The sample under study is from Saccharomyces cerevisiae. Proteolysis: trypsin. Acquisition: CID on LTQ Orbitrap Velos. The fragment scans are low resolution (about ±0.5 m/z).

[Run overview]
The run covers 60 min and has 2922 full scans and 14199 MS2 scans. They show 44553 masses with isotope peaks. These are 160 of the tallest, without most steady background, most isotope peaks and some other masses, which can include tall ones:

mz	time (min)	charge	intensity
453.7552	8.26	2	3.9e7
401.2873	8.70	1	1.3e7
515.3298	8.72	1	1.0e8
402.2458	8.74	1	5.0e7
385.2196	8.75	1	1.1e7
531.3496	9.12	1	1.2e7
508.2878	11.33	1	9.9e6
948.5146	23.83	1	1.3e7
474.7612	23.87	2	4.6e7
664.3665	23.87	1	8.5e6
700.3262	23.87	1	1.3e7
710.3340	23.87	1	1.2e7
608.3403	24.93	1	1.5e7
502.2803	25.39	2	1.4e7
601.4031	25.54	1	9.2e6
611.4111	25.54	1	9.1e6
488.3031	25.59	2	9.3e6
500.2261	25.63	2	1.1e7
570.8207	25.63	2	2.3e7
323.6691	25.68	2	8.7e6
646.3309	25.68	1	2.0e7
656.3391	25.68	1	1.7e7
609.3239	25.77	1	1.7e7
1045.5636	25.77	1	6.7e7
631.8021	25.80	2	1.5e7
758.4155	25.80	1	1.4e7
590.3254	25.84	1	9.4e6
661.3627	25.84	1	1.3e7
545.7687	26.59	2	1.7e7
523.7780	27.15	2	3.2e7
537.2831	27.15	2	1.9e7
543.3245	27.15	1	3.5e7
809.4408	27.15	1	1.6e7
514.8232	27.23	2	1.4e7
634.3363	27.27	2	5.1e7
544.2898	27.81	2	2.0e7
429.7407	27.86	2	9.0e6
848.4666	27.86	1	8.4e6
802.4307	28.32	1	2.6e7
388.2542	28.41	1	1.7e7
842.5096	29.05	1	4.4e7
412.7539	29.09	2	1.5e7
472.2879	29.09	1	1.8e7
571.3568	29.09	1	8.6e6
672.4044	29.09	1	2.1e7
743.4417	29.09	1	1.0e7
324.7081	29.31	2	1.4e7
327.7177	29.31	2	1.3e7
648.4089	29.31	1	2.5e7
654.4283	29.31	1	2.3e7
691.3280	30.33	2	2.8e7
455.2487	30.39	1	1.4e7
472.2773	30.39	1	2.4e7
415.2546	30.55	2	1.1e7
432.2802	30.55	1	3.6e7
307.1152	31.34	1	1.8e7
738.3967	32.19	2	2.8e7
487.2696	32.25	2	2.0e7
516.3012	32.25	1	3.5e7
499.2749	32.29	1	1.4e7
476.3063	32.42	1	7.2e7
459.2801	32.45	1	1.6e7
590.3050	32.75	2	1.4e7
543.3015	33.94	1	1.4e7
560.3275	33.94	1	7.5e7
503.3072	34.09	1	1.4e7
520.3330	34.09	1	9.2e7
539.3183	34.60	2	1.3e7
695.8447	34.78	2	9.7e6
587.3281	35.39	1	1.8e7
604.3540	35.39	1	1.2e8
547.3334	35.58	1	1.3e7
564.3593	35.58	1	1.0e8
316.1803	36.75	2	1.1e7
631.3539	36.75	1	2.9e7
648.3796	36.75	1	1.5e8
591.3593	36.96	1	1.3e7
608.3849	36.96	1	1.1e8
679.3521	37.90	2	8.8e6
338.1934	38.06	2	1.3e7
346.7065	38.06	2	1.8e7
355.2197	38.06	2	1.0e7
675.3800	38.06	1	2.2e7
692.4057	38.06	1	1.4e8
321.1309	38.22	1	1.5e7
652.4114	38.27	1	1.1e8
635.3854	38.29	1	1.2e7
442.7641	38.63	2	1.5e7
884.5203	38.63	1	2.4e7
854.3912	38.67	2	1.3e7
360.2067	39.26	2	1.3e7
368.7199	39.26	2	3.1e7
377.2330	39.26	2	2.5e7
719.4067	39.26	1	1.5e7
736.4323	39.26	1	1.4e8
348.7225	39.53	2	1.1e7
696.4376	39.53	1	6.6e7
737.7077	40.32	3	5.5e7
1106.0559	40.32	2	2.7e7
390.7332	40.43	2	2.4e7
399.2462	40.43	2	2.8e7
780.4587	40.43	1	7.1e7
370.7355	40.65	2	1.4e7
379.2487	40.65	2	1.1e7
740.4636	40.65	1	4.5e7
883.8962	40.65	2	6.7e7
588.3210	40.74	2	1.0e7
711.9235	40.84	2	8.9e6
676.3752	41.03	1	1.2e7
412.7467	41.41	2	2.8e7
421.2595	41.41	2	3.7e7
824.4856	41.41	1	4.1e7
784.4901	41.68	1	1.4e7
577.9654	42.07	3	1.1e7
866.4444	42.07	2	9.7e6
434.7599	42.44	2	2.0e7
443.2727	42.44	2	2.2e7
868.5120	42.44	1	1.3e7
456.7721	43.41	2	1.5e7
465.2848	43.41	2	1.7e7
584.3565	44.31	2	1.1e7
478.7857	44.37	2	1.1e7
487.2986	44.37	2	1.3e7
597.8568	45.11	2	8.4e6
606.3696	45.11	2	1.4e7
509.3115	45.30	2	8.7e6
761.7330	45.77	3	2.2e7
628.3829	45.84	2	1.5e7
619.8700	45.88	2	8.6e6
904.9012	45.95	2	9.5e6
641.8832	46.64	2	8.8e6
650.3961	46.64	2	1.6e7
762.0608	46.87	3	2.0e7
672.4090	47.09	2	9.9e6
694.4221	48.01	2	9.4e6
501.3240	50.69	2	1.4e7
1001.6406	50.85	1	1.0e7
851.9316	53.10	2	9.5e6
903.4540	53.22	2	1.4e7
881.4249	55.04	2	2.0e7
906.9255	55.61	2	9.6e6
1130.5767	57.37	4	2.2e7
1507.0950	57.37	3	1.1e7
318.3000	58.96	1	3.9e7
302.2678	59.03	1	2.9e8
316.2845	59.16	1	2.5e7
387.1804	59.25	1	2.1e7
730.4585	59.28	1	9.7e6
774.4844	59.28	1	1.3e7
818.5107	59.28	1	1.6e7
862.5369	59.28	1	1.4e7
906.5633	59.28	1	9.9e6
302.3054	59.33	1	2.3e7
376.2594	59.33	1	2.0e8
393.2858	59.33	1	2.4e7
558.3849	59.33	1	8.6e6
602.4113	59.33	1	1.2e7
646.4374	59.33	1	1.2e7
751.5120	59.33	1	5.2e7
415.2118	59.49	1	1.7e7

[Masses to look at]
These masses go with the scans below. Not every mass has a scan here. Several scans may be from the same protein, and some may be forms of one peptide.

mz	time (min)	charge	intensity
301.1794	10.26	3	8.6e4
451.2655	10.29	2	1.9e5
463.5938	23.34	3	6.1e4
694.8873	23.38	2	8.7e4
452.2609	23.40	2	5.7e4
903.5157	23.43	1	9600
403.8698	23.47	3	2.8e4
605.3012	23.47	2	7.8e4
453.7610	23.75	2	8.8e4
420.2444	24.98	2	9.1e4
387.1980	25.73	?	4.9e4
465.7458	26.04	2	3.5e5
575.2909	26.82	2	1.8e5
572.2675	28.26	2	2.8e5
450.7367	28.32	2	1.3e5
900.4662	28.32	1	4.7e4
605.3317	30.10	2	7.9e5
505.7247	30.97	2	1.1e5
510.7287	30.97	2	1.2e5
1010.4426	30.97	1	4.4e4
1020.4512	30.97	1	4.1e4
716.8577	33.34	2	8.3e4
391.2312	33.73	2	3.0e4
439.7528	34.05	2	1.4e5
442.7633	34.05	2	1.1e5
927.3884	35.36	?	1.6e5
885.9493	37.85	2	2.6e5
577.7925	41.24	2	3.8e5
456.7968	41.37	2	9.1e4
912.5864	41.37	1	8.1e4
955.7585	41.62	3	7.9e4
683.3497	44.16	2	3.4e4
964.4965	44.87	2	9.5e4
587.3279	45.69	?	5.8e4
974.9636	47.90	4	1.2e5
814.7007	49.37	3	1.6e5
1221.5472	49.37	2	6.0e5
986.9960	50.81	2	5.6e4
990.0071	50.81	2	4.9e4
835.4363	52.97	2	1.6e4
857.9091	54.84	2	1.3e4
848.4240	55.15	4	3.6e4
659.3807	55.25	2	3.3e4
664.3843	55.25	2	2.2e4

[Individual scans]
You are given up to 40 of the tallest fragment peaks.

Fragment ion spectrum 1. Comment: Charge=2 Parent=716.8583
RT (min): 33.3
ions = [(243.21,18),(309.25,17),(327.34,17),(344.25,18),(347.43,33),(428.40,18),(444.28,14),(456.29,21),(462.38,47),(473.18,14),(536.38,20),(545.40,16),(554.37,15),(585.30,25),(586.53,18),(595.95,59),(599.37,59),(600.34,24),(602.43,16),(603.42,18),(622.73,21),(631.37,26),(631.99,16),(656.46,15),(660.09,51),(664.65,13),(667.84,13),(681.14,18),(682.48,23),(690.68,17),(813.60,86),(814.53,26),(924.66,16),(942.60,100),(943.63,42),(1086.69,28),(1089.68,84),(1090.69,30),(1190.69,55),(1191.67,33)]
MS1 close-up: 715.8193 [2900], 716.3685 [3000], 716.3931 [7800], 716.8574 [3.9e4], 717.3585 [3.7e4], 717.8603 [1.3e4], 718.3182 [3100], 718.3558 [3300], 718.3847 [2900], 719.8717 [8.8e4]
Marked peaks:
mz,ion
243.21,b3
327.34,b4-NH3
344.25,b4
347.43,y3
444.28,y4-H2O
462.38,y4
473.18,b5-H2O
536.38,y9-H2O++
545.40,y9++
595.95,y10++
599.37,y5
600.34,y5 iso1
602.43,b6-H2O
603.42,b6-NH3
631.37,y11++
660.09,y12++
682.48,y6-H2O
813.60,y7
814.53,y7 iso1
924.66,y8-H2O
942.60,y8
943.63,y8 iso1
1086.69,b10
1089.68,y9
1090.69,y9 iso1
1190.69,y10
1191.67,y10 iso1
Best candidate: NGATFELTHDSLK, probability 0.99

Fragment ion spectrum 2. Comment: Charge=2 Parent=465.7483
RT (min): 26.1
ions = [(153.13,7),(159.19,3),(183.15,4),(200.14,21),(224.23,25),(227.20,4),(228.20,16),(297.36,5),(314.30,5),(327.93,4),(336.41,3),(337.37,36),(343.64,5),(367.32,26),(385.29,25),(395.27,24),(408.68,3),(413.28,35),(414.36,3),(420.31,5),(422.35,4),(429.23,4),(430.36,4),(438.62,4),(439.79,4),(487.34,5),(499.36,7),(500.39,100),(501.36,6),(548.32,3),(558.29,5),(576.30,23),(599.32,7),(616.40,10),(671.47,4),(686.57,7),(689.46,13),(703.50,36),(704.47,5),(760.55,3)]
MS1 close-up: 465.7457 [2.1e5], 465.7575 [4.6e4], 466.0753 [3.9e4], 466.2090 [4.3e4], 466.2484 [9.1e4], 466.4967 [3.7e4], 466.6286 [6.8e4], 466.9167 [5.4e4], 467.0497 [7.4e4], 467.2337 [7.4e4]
Marked peaks:
mz,ion
153.13,y1
224.23,y2
227.20,b2-H2O
228.20,b2-NH3
314.30,b3-H2O
337.37,y3
413.28,b4-H2O
414.36,b4-H2O iso1
500.39,y4
501.36,y4 iso1
576.30,b5-H2O
599.32,y5
686.57,y6
689.46,b6-H2O
760.55,b7-H2O
Best candidate: EDSVYLAK(+6), probability 0.99

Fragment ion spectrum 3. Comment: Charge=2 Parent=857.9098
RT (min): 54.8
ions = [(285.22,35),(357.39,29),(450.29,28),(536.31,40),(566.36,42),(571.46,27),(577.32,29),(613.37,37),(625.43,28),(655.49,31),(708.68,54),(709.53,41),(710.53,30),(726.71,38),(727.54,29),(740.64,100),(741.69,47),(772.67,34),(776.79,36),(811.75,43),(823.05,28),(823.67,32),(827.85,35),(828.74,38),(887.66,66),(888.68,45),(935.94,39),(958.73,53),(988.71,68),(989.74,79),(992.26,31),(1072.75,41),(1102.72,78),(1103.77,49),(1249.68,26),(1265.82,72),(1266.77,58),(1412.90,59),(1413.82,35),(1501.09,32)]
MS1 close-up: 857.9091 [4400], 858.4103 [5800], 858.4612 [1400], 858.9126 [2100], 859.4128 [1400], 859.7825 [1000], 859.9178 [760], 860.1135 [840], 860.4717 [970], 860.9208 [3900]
Marked peaks:
mz,ion
285.22,b3-H2O
450.29,b4
613.37,b5
740.64,y6
741.69,y6 iso1
887.66,y7
888.68,y7 iso1
988.71,y8
1102.72,y9
1103.77,y9 iso1
1265.82,y10
1266.77,y10 iso1
1412.90,y11
1413.82,y11 iso1
Best candidate: NTSFYNTFGFFLEK, probability 0.99

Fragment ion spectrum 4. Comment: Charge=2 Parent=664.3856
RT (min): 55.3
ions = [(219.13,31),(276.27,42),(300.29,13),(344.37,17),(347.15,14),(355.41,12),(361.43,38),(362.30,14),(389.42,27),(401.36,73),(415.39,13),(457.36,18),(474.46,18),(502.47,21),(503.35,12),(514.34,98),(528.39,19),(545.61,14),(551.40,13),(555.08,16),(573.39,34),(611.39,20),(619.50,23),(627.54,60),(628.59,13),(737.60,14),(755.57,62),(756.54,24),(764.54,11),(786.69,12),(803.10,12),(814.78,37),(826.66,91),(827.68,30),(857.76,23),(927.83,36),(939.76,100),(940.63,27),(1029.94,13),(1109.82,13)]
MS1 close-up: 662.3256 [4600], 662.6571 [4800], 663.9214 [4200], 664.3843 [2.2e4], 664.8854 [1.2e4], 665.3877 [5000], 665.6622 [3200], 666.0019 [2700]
Marked peaks:
mz,ion
219.13,b2
276.27,b3
300.29,y2
361.43,a4
389.42,b4
401.36,y3
474.46,a5
502.47,b5
514.34,y4
573.39,b6
627.54,y5
628.59,y5 iso1
737.60,y6-H2O
755.57,y6
756.54,y6 iso1
786.69,a8
814.78,b8
826.66,y7
827.68,y7 iso1
927.83,b9
939.76,y8
940.63,y8 iso1
1109.82,y10
Best candidate: AFGILAQLITDR(+10), probability 0.99

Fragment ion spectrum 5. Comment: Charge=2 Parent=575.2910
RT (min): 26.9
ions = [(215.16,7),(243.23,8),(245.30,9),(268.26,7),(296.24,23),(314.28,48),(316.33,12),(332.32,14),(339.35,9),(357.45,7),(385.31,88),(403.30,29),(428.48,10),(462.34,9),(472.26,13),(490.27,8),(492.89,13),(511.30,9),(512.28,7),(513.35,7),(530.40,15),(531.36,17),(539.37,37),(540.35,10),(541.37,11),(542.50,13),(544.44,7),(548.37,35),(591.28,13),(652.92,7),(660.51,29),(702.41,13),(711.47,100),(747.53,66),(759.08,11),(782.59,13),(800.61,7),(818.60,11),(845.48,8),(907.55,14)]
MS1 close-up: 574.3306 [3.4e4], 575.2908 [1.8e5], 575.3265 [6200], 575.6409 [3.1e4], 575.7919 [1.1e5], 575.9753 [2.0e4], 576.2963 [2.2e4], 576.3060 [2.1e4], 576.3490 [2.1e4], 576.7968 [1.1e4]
Marked peaks:
mz,ion
314.28,b3-H2O
332.32,b3
357.45,y3-H2O
385.31,b4-H2O
403.30,b4
462.34,y4
472.26,b5-H2O
490.27,b5
591.28,b6
660.51,y6
747.53,y7
800.61,y8-H2O
818.60,y8
Best candidate: (ac)-STTASTPSSLR, probability 0.99

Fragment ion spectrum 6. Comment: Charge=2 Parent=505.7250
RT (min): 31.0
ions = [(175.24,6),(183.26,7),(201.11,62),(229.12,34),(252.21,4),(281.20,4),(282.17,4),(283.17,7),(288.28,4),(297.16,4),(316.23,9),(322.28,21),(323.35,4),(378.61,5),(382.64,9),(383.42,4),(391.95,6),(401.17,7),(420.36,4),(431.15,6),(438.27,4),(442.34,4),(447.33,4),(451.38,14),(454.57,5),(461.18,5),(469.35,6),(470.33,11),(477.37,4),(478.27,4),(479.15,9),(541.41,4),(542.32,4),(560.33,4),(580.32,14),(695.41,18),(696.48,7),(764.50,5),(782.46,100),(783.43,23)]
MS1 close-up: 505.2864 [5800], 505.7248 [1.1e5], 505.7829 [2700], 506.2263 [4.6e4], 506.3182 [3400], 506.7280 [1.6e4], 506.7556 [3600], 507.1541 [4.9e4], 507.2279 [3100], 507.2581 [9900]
Marked peaks:
mz,ion
175.24,y1
201.11,a2
229.12,b2
288.28,a3
316.23,b3
322.28,y2
431.15,b4
451.38,y3
560.33,b5
580.32,y4
695.41,y5
696.48,y5 iso1
764.50,y6-H2O
782.46,y6
783.43,y6 iso1
Best candidate: DLSDEEFR, probability 0.99

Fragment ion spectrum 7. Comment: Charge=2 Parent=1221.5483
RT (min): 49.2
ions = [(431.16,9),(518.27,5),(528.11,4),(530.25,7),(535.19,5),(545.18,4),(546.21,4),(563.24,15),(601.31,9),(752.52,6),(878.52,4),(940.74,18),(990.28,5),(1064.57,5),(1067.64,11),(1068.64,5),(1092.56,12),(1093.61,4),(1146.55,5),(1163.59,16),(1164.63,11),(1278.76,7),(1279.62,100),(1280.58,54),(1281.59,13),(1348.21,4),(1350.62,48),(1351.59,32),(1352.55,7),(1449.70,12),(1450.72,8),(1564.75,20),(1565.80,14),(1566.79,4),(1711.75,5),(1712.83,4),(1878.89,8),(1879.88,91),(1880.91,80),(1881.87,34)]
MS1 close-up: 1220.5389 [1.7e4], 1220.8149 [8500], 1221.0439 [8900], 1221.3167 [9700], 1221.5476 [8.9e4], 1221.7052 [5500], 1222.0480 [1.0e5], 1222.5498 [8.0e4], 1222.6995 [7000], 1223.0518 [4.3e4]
Marked peaks:
mz,ion
535.19,a5
545.18,b5-H2O
546.21,b5-NH3
563.24,b5
752.52,y6
878.52,b8
940.74,y16++
990.28,y17++
1064.57,a10
1067.64,y8
1068.64,y8 iso1
1092.56,b10
1093.61,b10 iso1
1146.55,b11-NH3
1163.59,b11
1164.63,b11 iso1
1279.62,y10
1280.58,y10 iso1
1350.62,y11
1351.59,y11 iso1
1449.70,y12
1450.72,y12 iso1
1564.75,y13
1565.80,y13 iso1
1711.75,y14
1712.83,y14 iso1
1879.88,y16
1880.91,y16 iso1
Best candidate: GQDYVPAFDVAPDWESYDYAK(+6), probability 0.90

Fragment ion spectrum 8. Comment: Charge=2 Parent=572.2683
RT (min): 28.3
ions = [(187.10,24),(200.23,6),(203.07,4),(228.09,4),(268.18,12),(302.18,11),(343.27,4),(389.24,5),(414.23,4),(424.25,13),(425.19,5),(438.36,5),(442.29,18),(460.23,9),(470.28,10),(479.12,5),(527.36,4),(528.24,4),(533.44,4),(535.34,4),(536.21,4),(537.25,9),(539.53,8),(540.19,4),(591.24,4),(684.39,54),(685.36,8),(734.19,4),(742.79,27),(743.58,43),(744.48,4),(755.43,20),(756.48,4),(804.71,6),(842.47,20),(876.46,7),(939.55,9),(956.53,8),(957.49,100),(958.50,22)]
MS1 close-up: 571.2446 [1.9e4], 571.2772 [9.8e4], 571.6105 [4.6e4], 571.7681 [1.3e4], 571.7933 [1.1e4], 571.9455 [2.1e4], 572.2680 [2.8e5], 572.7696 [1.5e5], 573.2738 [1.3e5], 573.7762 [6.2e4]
Marked peaks:
mz,ion
187.10,b2
268.18,y2
302.18,b3
389.24,b4
438.36,y4
442.29,b5-H2O
460.23,b5
470.28,y9-H2O++
535.34,y5-H2O
591.24,b6
684.39,y6
685.36,y6 iso1
755.43,y7
756.48,y7 iso1
842.47,y8
876.46,b9
939.55,y9-H2O
957.49,y9
958.50,y9 iso1
Best candidate: SVDSAMDAVDK(+6), probability 0.99

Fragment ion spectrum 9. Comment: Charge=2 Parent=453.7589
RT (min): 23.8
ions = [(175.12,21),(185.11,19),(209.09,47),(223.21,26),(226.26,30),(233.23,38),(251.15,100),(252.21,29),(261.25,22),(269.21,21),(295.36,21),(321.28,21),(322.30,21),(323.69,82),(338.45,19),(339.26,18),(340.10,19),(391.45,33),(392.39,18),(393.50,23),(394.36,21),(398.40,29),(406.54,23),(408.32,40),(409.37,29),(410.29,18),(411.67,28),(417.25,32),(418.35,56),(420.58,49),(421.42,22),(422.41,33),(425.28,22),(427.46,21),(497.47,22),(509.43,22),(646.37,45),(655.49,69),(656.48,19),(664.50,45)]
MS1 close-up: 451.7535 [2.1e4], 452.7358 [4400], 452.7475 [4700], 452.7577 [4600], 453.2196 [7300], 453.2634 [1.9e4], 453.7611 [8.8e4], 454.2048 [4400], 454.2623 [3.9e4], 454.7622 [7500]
Marked peaks:
mz,ion
233.23,a2
261.25,b2
323.69,y6++ or y3
398.40,b3
509.43,y5
646.37,y6
655.49,b6
656.48,b6 iso1
Best candidate: FIHDAAVK(+6), probability 0.95

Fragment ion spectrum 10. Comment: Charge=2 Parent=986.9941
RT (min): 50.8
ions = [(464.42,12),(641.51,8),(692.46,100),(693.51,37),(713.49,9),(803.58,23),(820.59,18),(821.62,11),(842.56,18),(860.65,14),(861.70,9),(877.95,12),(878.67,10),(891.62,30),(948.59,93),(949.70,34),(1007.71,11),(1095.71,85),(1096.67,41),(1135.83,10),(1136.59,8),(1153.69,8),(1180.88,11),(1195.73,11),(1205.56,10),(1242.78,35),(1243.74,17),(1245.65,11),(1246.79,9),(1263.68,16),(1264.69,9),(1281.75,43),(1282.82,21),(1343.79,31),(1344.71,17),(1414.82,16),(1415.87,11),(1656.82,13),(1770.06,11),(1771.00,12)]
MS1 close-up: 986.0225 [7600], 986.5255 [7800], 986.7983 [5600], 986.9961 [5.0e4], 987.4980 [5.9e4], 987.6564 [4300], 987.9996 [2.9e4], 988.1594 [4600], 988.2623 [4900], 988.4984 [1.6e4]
Marked peaks:
mz,ion
464.42,y4
692.46,y6
693.51,y6 iso1
713.49,b8-H2O
803.58,y7-NH3
820.59,y7
821.62,y7 iso1
891.62,y8
948.59,y9
949.70,y9 iso1
1095.71,y10
1096.67,y10 iso1
1153.69,b12
1242.78,y11
1243.74,y11 iso1
1263.68,b13-H2O
1281.75,b13
1282.82,b13 iso1
1343.79,y12
1344.71,y12 iso1
1414.82,y13
1415.87,y13 iso1
1656.82,b16
1770.06,b17
1771.00,b17 iso1
Best candidate: ISTEGAATFFGAQPMFLGK, probability 0.99

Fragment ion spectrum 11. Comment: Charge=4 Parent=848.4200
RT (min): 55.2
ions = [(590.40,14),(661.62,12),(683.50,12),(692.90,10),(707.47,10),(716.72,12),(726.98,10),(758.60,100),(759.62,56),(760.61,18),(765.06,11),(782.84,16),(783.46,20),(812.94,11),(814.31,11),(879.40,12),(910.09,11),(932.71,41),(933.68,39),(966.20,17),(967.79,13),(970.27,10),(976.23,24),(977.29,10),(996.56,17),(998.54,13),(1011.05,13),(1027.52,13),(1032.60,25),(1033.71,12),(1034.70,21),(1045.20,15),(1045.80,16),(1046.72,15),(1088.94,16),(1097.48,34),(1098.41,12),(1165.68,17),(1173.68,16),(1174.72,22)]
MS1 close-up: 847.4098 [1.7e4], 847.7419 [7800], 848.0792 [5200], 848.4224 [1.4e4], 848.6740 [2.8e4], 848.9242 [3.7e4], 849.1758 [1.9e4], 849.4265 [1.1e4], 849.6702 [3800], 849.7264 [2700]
Marked peaks: nothing assigned
Best candidate: none found

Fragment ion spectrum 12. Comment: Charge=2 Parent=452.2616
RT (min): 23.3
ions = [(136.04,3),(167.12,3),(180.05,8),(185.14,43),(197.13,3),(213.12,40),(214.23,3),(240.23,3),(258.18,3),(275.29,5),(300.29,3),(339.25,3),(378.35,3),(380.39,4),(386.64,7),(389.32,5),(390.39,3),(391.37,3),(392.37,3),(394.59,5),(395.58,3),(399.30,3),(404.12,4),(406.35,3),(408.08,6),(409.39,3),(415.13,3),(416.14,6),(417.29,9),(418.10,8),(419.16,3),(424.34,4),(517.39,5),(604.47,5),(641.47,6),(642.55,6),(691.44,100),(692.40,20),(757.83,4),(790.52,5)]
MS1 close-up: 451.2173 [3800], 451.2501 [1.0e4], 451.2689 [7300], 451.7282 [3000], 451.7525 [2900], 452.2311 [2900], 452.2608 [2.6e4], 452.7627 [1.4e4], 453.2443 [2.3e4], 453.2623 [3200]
Marked peaks:
mz,ion
185.14,a2
213.12,b2
258.18,y2-NH3
275.29,y2
300.29,b3
517.39,y4
604.47,y5
691.44,y6
692.40,y6 iso1
790.52,y7
Best candidate: IVSSIEQK, probability 0.99

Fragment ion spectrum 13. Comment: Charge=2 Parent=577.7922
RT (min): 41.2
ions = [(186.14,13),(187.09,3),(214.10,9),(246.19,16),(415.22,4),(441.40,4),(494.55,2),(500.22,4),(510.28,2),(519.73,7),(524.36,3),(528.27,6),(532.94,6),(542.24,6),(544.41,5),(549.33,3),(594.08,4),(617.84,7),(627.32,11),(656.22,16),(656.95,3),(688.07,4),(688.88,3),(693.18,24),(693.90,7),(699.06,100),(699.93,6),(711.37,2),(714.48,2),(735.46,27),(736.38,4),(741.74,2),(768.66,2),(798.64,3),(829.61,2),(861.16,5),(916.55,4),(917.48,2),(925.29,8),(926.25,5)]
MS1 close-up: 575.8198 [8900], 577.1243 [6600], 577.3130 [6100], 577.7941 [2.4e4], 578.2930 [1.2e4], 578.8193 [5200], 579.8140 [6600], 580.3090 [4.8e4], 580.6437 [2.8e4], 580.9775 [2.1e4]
Marked peaks:
mz,ion
415.22,b4
441.40,y4
510.28,b5-H2O
528.27,b5
549.33,y9++
627.32,y5
714.48,b6
Best candidate: GLEDIWANAR(+10), probability 0.45

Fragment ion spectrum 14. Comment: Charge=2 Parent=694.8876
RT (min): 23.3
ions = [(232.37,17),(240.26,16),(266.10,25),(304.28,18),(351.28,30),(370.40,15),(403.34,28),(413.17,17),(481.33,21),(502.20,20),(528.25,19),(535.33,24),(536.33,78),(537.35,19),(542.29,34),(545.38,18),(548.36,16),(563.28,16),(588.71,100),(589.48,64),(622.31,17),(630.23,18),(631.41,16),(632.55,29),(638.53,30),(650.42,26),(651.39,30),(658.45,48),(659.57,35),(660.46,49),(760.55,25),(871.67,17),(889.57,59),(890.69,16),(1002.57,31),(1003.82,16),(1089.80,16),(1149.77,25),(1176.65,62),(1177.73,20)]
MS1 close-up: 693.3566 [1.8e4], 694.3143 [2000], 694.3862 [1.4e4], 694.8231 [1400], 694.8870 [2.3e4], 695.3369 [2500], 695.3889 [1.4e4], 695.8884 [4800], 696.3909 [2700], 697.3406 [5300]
Against scan 12, this peptide measures about 485.25 Da heavier. Moved by the same mass: scan 12's y2 to 760.55 (y6 here), y4 to 1002.57 (y8 here), y5 to 1089.80 (y9 here), y6 to 1176.65 (y10 here).
Marked peaks:
mz,ion
240.26,y2
481.33,y4-NH3
545.38,y9++
588.71,y10++
632.55,y5
638.53,y11++
760.55,y6
889.57,y7
890.69,y7 iso1
1002.57,y8
1089.80,y9
1149.77,b10
1176.65,y10
1177.73,y10 iso1
Best candidate: IVSSIEQK(+6)EESK(+6), probability 0.99

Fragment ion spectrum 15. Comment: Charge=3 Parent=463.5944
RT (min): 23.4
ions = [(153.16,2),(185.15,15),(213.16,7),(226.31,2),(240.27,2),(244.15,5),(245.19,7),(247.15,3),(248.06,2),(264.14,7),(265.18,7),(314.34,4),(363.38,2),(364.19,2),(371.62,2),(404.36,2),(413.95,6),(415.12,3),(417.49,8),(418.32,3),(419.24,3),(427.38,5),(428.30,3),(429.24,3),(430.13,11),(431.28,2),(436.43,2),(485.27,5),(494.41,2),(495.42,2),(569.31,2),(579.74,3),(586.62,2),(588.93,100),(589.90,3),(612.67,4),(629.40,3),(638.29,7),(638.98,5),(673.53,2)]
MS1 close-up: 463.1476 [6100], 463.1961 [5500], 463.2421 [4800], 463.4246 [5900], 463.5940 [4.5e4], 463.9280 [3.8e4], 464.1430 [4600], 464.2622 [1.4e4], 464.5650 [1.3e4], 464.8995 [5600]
Marked peaks:
mz,ion
185.15,a2 or y3++
213.16,b2
588.93,y10++
Best candidate: IVSSIEQK(+6)EESK(+6), probability 0.98

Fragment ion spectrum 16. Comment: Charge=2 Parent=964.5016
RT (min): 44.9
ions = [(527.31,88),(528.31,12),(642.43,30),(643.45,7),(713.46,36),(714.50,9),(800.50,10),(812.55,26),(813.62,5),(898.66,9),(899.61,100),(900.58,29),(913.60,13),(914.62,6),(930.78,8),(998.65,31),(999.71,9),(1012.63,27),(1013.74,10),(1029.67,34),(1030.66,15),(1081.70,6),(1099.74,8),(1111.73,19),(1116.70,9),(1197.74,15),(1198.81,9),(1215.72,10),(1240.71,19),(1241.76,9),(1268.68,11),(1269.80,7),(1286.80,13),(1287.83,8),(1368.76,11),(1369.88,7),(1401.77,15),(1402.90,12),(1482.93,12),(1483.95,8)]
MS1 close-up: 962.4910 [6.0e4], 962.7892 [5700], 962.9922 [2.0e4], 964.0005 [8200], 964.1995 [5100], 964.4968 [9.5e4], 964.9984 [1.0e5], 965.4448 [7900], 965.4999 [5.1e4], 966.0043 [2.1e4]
Marked peaks:
mz,ion
527.31,y4
528.31,y4 iso1
642.43,y5
643.45,y5 iso1
713.46,y6
714.50,y6 iso1
800.50,b7-NH3
812.55,y7
813.62,y7 iso1
899.61,y8
900.58,y8 iso1
913.60,b8-NH3
914.62,b8-NH3 iso1
998.65,y9
999.71,y9 iso1
1012.63,b9-NH3
1013.74,b9-NH3 iso1
1029.67,b9
1030.66,b9 iso1
1099.74,b10-NH3
1111.73,y10
1116.70,b10
1197.74,b11-H2O
1198.81,b11-H2O iso1
1215.72,b11
1240.71,y11
1241.76,y11 iso1
1268.68,b12-H2O
1286.80,b12
1287.83,b12 iso1
1368.76,y12
1369.88,y12 iso1
1401.77,b13
1402.90,b13 iso1
1482.93,y13
1483.95,y13 iso1
Best candidate: GFQINQELVSVADPNYK(+6), probability 0.99

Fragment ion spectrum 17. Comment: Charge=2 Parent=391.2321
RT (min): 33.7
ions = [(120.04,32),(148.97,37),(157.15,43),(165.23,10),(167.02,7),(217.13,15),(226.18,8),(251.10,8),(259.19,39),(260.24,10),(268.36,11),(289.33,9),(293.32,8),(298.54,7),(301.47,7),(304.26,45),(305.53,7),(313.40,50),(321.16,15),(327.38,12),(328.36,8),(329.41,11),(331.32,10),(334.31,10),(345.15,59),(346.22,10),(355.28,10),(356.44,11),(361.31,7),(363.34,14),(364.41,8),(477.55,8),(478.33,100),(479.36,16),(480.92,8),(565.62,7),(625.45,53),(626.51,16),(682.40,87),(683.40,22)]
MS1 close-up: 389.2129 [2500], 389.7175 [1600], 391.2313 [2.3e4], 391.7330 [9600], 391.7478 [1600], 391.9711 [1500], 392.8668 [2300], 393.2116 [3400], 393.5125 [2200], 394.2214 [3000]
Marked peaks:
mz,ion
120.04,immonium F
157.15,b2
251.10,y2-NH3
268.36,y2
304.26,b3
313.40,y5++
363.34,y3-H2O
478.33,y4
479.36,y4 iso1
625.45,y5
626.51,y5 iso1
682.40,y6
683.40,y6 iso1
Best candidate: VGFPLDK(+6), probability 0.95

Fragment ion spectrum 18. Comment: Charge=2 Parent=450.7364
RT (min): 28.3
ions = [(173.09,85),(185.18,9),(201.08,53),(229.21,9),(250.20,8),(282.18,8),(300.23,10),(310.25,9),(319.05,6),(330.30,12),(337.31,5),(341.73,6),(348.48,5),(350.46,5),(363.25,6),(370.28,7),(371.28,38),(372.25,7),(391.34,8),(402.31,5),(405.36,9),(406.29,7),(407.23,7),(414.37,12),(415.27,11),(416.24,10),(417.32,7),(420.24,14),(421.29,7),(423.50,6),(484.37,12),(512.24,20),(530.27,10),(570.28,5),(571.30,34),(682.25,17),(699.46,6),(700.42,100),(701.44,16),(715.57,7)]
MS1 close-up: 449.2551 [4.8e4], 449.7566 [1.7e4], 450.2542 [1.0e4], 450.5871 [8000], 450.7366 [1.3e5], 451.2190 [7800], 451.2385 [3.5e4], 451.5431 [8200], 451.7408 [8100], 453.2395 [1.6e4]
Marked peaks:
mz,ion
173.09,a2
185.18,y1
201.08,b2
282.18,y2-H2O
300.23,y2
330.30,b3
371.28,y3
372.25,y3 iso1
407.23,y7++
484.37,y4
512.24,b5-H2O
530.27,b5
571.30,y5
700.42,y6
701.44,y6 iso1
Best candidate: SIESLADR(+10), probability 0.99

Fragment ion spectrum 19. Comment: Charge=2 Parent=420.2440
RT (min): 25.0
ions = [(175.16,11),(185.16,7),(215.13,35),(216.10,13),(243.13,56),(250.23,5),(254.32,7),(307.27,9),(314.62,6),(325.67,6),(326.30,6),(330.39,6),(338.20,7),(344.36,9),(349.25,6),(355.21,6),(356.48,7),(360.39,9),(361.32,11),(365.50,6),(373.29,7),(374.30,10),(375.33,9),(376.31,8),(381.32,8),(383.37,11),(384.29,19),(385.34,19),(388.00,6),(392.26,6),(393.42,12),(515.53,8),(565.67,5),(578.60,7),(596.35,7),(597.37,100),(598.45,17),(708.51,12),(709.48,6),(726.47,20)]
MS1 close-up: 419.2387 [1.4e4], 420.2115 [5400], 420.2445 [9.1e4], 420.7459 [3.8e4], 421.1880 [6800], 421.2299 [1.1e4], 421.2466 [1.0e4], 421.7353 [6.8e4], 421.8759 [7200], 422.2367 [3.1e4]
Marked peaks:
mz,ion
215.13,a2
243.13,b2
254.32,y2
326.30,b3-H2O
344.36,b3
349.25,y3-H2O
597.37,y5
598.45,y5 iso1
708.51,y6-H2O
726.47,y6
Best candidate: IETELTK(+6), probability 0.95

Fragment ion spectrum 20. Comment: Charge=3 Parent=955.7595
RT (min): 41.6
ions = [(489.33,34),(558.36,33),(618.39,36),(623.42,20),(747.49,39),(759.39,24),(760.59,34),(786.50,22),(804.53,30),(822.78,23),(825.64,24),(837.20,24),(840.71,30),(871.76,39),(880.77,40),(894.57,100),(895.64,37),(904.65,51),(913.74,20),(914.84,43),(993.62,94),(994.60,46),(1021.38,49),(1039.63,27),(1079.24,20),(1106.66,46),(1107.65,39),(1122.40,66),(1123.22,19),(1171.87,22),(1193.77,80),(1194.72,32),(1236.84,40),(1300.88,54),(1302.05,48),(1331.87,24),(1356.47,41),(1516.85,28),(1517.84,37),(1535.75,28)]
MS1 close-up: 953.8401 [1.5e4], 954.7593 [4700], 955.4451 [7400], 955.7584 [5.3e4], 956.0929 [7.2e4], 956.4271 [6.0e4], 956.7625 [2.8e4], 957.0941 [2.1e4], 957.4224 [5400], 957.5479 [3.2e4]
Marked peaks:
mz,ion
489.33,y4
558.36,b14+++
618.39,y5
623.42,b5
747.49,y6
825.64,b7
837.20,b14++
840.71,y14++
880.77,b15++
894.57,y7
895.64,y7 iso1
993.62,y8
994.60,y8 iso1
1021.38,y17++
1039.63,b9
1106.66,y9
1107.65,y9 iso1
1122.40,y19++
1171.87,y20++
1193.77,y10
1194.72,y10 iso1
1300.88,y22++
1516.85,y13
1535.75,b13
Best candidate: HQEEVSDDVFYGEHSIVFEEAENR, probability 0.99

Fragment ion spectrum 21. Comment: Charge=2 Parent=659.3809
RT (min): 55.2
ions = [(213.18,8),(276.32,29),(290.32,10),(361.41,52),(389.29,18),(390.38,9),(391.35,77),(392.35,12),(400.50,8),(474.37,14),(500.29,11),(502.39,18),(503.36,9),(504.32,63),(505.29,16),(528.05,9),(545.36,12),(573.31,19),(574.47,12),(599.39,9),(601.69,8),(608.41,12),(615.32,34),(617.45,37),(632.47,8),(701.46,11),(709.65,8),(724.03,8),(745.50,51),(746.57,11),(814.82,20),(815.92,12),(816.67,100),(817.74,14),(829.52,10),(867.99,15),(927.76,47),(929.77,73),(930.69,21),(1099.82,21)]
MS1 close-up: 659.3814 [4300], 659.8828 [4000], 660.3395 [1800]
Against scan 4, this peptide measures about 10.01 Da lighter. Recurring here: that scan's b3, b4, b5, b6, b8 and b9. Shifted by that mass: that scan's y2 to 290.32, y3 to 391.35, y4 to 504.32, y5 to 617.45, y6 to 745.50.
Marked peaks:
mz,ion
276.32,b3
290.32,y2
361.41,a4
389.29,b4
391.35,y3
392.35,y3 iso1
474.37,a5
502.39,b5
504.32,y4
505.29,y4 iso1
573.31,b6
617.45,y5
701.46,b7
745.50,y6
746.57,y6 iso1
814.82,b8
815.92,b8 iso1
816.67,y7
817.74,y7 iso1
927.76,b9
929.77,y8
930.69,y8 iso1
1099.82,y10
Best candidate: AFGILAQLITDR, probability 0.99

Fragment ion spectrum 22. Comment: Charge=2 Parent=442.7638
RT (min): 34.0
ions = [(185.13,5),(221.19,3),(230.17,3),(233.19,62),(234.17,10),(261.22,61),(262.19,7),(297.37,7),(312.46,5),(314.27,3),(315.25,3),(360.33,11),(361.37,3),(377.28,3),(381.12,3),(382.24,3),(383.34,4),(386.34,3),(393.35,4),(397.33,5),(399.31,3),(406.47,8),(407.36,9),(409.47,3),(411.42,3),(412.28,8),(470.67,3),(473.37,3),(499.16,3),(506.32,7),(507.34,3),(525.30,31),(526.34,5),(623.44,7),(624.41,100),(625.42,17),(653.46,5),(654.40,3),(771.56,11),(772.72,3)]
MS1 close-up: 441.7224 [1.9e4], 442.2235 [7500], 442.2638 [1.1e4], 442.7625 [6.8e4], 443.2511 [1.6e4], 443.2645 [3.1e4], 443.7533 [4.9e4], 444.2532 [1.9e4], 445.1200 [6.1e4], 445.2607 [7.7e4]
Marked peaks:
mz,ion
233.19,a2
261.22,b2
297.37,y3
360.33,b3
361.37,b3 iso1
386.34,y7++
412.28,y4
473.37,b4
525.30,y5
526.34,y5 iso1
624.41,y6
625.42,y6 iso1
771.56,y7
772.72,y7 iso1
Best candidate: IFVIDGSK(+6), probability 0.99

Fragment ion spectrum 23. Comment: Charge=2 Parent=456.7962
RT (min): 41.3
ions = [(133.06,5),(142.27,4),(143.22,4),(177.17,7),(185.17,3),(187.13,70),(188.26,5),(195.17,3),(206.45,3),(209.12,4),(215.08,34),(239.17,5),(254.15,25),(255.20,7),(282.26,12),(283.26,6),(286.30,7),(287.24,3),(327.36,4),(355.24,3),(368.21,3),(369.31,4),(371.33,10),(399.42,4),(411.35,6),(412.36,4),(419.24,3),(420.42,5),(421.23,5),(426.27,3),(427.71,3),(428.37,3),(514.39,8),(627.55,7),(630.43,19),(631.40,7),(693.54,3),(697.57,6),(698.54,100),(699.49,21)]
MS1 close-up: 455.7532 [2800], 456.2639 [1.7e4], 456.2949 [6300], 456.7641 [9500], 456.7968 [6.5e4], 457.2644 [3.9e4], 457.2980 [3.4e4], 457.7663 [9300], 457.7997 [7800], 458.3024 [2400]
Marked peaks:
mz,ion
187.13,a2
215.08,b2
254.15,y2
286.30,b3
371.33,a4
399.42,b4
514.39,y4
627.55,y5
698.54,y6
699.49,y6 iso1
Best candidate: TIALIFTK(+6), probability 0.95

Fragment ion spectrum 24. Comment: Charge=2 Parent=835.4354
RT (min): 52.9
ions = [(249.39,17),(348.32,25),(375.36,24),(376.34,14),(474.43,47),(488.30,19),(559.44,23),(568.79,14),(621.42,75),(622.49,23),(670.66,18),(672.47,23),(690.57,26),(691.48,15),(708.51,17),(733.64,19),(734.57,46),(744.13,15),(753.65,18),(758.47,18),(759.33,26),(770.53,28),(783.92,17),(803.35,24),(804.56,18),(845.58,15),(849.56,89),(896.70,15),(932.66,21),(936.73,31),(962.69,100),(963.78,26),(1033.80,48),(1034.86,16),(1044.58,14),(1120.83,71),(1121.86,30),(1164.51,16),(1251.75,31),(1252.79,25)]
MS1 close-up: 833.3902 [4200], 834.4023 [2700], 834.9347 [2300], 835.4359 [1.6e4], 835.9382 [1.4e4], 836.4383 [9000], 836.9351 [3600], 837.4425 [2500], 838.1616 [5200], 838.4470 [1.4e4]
Marked peaks:
mz,ion
249.39,a2
348.32,b3
375.36,y3
474.43,y4
621.42,y5
622.49,y5 iso1
690.57,b7-H2O
691.48,b7-H2O iso1
708.51,b7
734.57,y6
849.56,y7
936.73,b9
962.69,y8
963.78,y8 iso1
1033.80,y9
1034.86,y9 iso1
1120.83,y10
1121.86,y10 iso1
1251.75,y11
1252.79,y11 iso1
Best candidate: LYAAMSAIDIFVNNK, probability 0.99

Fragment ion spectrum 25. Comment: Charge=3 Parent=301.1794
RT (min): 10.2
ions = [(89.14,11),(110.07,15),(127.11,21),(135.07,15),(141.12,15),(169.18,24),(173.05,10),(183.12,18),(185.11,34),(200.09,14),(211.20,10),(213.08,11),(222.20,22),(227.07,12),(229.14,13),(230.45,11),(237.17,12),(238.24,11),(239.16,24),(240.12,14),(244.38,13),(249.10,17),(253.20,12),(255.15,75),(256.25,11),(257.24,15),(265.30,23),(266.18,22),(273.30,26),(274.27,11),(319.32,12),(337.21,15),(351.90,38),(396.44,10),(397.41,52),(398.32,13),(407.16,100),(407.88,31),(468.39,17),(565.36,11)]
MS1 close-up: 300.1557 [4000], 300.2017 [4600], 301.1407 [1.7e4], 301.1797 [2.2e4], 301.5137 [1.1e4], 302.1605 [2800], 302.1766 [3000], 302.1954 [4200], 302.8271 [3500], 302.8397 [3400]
Marked peaks:
mz,ion
110.07,immonium H
169.18,b3++
183.12,b2-NH3
185.11,y1
200.09,b2
253.20,b5++
337.21,b3
351.90,y6++
397.41,y3
398.32,y3 iso1
468.39,y4
565.36,y5
Best candidate: AQHPAIVR(+10), probability 0.99

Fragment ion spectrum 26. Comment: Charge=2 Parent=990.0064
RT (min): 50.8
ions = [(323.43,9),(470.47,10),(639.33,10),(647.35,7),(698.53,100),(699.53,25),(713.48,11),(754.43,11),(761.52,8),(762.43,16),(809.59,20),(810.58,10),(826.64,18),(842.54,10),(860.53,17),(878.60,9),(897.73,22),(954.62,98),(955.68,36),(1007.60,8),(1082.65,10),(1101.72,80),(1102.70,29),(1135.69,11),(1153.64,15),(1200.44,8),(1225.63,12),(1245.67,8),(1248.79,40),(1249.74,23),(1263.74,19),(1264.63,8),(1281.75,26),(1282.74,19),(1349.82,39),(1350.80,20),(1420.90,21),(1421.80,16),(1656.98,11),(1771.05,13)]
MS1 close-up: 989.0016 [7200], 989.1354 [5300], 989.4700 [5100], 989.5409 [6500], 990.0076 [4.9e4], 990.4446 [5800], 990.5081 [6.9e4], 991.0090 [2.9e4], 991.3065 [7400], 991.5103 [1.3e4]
Compared with scan 10, the neutral mass is about 6.02 Da heavier. Shared peaks include that scan's b12, b13 and b16. Shifted by that mass: scan 10's y4 to 470.47, y6 to 698.53, y7 to 826.64, y8 to 897.73, y9 to 954.62.
Marked peaks:
mz,ion
323.43,y3
470.47,y4
698.53,y6
699.53,y6 iso1
713.48,b8-H2O
809.59,y7-NH3
810.58,y7-NH3 iso1
826.64,y7
860.53,b9-H2O
878.60,b9
897.73,y8
954.62,y9
955.68,y9 iso1
1007.60,b10-H2O
1082.65,b11
1101.72,y10
1102.70,y10 iso1
1135.69,b12-H2O
1153.64,b12
1248.79,y11
1249.74,y11 iso1
1263.74,b13-H2O
1281.75,b13
1282.74,b13 iso1
1349.82,y12
1350.80,y12 iso1
1420.90,y13
1421.80,y13 iso1
1656.98,b16
Best candidate: ISTEGAATFFGAQPMFLGK(+6), probability 0.99

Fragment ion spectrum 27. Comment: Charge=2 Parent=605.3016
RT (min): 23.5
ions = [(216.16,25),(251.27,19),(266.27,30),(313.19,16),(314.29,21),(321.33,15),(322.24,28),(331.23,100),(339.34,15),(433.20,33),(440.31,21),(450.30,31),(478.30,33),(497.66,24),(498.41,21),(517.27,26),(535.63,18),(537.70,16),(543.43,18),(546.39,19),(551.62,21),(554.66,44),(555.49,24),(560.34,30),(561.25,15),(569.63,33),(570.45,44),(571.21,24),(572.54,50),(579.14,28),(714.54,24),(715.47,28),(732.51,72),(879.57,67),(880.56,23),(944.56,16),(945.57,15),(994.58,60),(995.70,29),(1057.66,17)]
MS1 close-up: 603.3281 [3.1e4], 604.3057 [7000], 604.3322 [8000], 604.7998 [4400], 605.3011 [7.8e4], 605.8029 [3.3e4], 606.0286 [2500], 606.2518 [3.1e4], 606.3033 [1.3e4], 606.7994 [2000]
Marked peaks:
mz,ion
216.16,b2
266.27,y2
313.19,b3-H2O
314.29,b3-NH3
331.23,b3
440.31,y7++
450.30,a4
478.30,b4
517.27,y4
554.66,y9++
714.54,y6-H2O
715.47,y6-NH3
732.51,y6
879.57,y7
880.56,y7 iso1
944.56,b8
994.58,y8
995.70,y8 iso1
1057.66,b9
Best candidate: TNDFQSNHLK(+6), probability 0.99

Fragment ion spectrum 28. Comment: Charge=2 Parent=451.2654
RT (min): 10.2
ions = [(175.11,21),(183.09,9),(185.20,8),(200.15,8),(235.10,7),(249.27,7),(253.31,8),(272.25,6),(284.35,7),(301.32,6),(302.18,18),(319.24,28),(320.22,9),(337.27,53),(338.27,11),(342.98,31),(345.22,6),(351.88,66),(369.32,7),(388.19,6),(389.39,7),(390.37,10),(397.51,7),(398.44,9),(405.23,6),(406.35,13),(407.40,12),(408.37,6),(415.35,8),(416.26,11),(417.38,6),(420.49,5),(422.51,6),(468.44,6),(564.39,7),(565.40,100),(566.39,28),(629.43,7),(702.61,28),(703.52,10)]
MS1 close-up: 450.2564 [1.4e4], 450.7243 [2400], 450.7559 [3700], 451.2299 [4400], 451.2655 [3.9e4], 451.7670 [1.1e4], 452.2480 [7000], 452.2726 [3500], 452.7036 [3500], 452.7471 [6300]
Same neutral mass as scan 25, at another charge and at about the same time. Shared peaks include scan 25's b2, b3, b5++, y1, y4, y5 and y6++.
Marked peaks:
mz,ion
183.09,b2-NH3
185.20,y1
200.15,b2
253.31,b5++
284.35,y2
319.24,b3-H2O
337.27,b3
351.88,y6++
416.26,b4-H2O
468.44,y4
565.40,y5
566.39,y5 iso1
702.61,y6
703.52,y6 iso1
Best candidate: AQHPAIVR(+10), probability 0.99

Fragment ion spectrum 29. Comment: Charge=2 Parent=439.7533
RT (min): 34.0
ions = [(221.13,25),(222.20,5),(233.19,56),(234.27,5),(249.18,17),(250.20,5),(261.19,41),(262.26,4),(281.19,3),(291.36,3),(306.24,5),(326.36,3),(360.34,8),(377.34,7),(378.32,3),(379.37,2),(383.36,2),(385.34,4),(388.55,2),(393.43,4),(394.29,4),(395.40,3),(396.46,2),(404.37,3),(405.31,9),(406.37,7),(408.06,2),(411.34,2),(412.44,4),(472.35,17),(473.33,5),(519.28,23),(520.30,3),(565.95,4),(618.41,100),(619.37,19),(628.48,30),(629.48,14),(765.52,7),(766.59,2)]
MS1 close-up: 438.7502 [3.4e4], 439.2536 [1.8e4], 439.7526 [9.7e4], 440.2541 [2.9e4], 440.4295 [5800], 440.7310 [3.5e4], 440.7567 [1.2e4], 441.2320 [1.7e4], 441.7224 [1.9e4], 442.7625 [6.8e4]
Relative to scan 22, the neutral mass is about 6.02 Da lighter. Recurring here: scan 22's b2 and b3. Shifted by that mass, divided by the ion's charge: that scan's y3 to 291.36, y5 to 519.28, y6 to 618.41, y7 to 765.52, y7++ to 383.36.
Marked peaks:
mz,ion
233.19,a2
234.27,y2
261.19,b2
291.36,y3
360.34,b3
383.36,y7++
519.28,y5
520.30,y5 iso1
618.41,y6
619.37,y6 iso1
765.52,y7
766.59,y7 iso1
Best candidate: IFVIDGSK, probability 0.99

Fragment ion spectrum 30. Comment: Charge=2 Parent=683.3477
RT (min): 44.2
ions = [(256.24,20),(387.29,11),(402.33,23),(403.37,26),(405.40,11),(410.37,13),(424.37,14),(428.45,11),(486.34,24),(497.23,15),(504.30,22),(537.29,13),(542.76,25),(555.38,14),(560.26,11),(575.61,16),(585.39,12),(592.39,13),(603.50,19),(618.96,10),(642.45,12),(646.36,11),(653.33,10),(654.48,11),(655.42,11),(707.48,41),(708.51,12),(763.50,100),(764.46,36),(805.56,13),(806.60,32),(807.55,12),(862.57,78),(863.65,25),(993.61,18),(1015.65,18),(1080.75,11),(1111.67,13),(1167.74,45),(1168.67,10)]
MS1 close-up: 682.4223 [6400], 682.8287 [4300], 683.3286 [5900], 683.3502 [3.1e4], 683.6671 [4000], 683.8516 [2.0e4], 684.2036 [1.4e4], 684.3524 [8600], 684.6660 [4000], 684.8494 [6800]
Marked peaks:
mz,ion
256.24,y2
403.37,y3
486.34,b5-H2O
504.30,b5
585.39,b6-H2O
603.50,b6
763.50,y6
764.46,y6 iso1
862.57,y7
863.65,y7 iso1
993.61,y8
1080.75,y9
1167.74,y10
1168.67,y10 iso1
Best candidate: VVSSMVSC(cam)IFAR(+10), probability 0.99

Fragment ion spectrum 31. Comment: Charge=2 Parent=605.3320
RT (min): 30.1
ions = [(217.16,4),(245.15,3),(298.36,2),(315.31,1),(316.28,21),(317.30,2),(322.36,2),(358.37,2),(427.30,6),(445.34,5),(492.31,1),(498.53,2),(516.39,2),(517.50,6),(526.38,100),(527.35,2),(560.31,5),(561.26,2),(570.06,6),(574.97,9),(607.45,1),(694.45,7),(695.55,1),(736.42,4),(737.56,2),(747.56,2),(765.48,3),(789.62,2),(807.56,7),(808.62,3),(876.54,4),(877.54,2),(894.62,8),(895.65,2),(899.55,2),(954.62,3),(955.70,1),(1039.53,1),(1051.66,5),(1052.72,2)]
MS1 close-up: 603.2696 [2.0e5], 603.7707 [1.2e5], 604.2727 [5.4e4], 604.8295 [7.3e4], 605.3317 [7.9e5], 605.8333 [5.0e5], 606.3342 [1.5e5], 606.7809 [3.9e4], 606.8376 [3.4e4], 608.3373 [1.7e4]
Marked peaks:
mz,ion
298.36,y2-H2O
316.28,y2
427.30,y3-H2O
445.34,y3
516.39,b5
526.38,y8++
560.31,y4
570.06,y9++
694.45,y5
695.55,y5 iso1
747.56,b7-H2O
765.48,b7
807.56,y6
808.62,y6 iso1
876.54,b8-H2O
894.62,b8
895.65,b8 iso1
954.62,y7
955.70,y7 iso1
1051.66,y8
1052.72,y8 iso1
Best candidate: ASPFLK(+6)DEYK(+6), probability 0.99

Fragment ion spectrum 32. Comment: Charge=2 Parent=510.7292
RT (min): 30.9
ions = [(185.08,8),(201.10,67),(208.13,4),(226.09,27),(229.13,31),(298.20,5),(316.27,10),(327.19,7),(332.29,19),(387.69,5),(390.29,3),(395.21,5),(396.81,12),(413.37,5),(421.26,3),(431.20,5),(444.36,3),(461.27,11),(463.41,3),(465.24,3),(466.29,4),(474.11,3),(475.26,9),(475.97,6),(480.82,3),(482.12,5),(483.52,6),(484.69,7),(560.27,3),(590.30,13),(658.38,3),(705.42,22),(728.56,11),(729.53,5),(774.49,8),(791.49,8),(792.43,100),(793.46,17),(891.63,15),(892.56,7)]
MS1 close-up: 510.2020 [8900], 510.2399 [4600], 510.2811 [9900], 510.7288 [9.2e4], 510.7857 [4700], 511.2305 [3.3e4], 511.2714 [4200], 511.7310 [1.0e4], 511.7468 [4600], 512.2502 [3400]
Compared with scan 6, this peptide measures about 10.01 Da heavier. Shared peaks include that scan's b2, b3, b4 and b5. Shifted by that mass: that scan's y1 to 185.08, y2 to 332.29, y3 to 461.27, y4 to 590.30, y5 to 705.42.
Marked peaks:
mz,ion
185.08,y1
201.10,a2
229.13,b2
298.20,b3-H2O
316.27,b3
332.29,y2
396.81,y6++
413.37,b4-H2O
431.20,b4
461.27,y3
560.27,b5
590.30,y4
705.42,y5
774.49,y6-H2O
792.43,y6
793.46,y6 iso1
Best candidate: DLSDEEFR(+10), probability 0.99

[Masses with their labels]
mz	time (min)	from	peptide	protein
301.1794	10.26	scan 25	AQHPAIVR(+10)	CAM1
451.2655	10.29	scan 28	AQHPAIVR(+10)	CAM1
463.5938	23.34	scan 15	IVSSIEQK(+6)EESK(+6)	BMH1 (or a close relative)
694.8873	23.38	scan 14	IVSSIEQK(+6)EESK(+6)	BMH1 (or a close relative)
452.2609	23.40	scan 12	IVSSIEQK	BMH1 (or a close relative)
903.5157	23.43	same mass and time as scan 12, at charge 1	IVSSIEQK	BMH1 (or a close relative)
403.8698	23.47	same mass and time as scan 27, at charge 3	TNDFQSNHLK(+6)	ARG3
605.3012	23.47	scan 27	TNDFQSNHLK(+6)	ARG3
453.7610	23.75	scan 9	FIHDAAVK(+6)	MET6
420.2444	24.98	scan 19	IETELTK(+6)	BMH1 (or a close relative)
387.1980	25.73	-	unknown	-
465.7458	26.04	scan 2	EDSVYLAK(+6)	BMH1 (or a close relative)
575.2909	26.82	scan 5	(ac)-STTASTPSSLR	ARG3
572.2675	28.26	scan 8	SVDSAMDAVDK(+6)	CAM1
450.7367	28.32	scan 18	SIESLADR(+10)	STE24
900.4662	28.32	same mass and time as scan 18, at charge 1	SIESLADR(+10)	STE24
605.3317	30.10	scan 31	ASPFLK(+6)DEYK(+6)	CAM1
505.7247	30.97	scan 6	DLSDEEFR	ARG3
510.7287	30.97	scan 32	DLSDEEFR(+10)	ARG3
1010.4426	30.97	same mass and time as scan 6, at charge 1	DLSDEEFR	ARG3
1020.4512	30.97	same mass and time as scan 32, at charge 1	DLSDEEFR(+10)	ARG3
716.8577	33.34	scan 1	NGATFELTHDSLK	ARG3
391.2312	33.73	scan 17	VGFPLDK(+6)	STE24
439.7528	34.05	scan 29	IFVIDGSK	STE24
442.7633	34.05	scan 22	IFVIDGSK(+6)	STE24
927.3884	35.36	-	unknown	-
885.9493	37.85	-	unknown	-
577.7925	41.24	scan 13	GLEDIWANAR(+10) (only a guess)	GTR2, if the peptide is right
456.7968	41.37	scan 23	TIALIFTK(+6)	ARG3
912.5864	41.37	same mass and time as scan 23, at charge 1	TIALIFTK(+6)	ARG3
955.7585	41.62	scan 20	HQEEVSDDVFYGEHSIVFEEAENR	ARG3
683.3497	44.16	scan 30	VVSSMVSC(cam)IFAR(+10)	ARG3
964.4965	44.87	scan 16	GFQINQELVSVADPNYK(+6)	ARG3
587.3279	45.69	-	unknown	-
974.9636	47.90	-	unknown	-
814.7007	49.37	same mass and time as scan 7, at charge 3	GQDYVPAFDVAPDWESYDYAK(+6)	CAM1
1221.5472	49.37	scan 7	GQDYVPAFDVAPDWESYDYAK(+6)	CAM1
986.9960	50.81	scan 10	ISTEGAATFFGAQPMFLGK	ARG3
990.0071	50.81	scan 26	ISTEGAATFFGAQPMFLGK(+6)	ARG3
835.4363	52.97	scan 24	LYAAMSAIDIFVNNK	ARG3
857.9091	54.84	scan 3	NTSFYNTFGFFLEK	STE24
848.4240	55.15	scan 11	unknown	-
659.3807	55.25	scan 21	AFGILAQLITDR	CIT2
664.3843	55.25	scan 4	AFGILAQLITDR(+10)	CIT2

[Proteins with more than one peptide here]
- Scans 1, 5, 6, 10, 16, 20, 23, 24, 26, 27, 30 and 32: 10 peptides of Ornithine carbamoyltransferase (ARG3, P05150). These scans cover residues 2-12, 19-26, 44-53, 58-65, 72-90, 107-118, 226-238, 269-285 and 293-331 of its 338 residues.
- Scans 2, 12, 14, 15 and 19: 4 peptides of Protein BMH1 (BMH1, P29311). These scans cover residues 6-13, 63-74 and 91-97 of its 267 residues. Each could also come from a close relative.
- Scans 3, 17, 18, 22 and 29: 4 peptides of CAAX prenyl protease 1 (STE24, P47154). These scans cover residues 235-257 and 331-344 of its 453 residues.
- Scans 7, 8, 25, 28 and 31: 4 peptides of Elongation factor 1-gamma 1 (CAM1, P29547). These scans cover residues 128-138, 183-190, 197-206 and 357-377 of its 415 residues.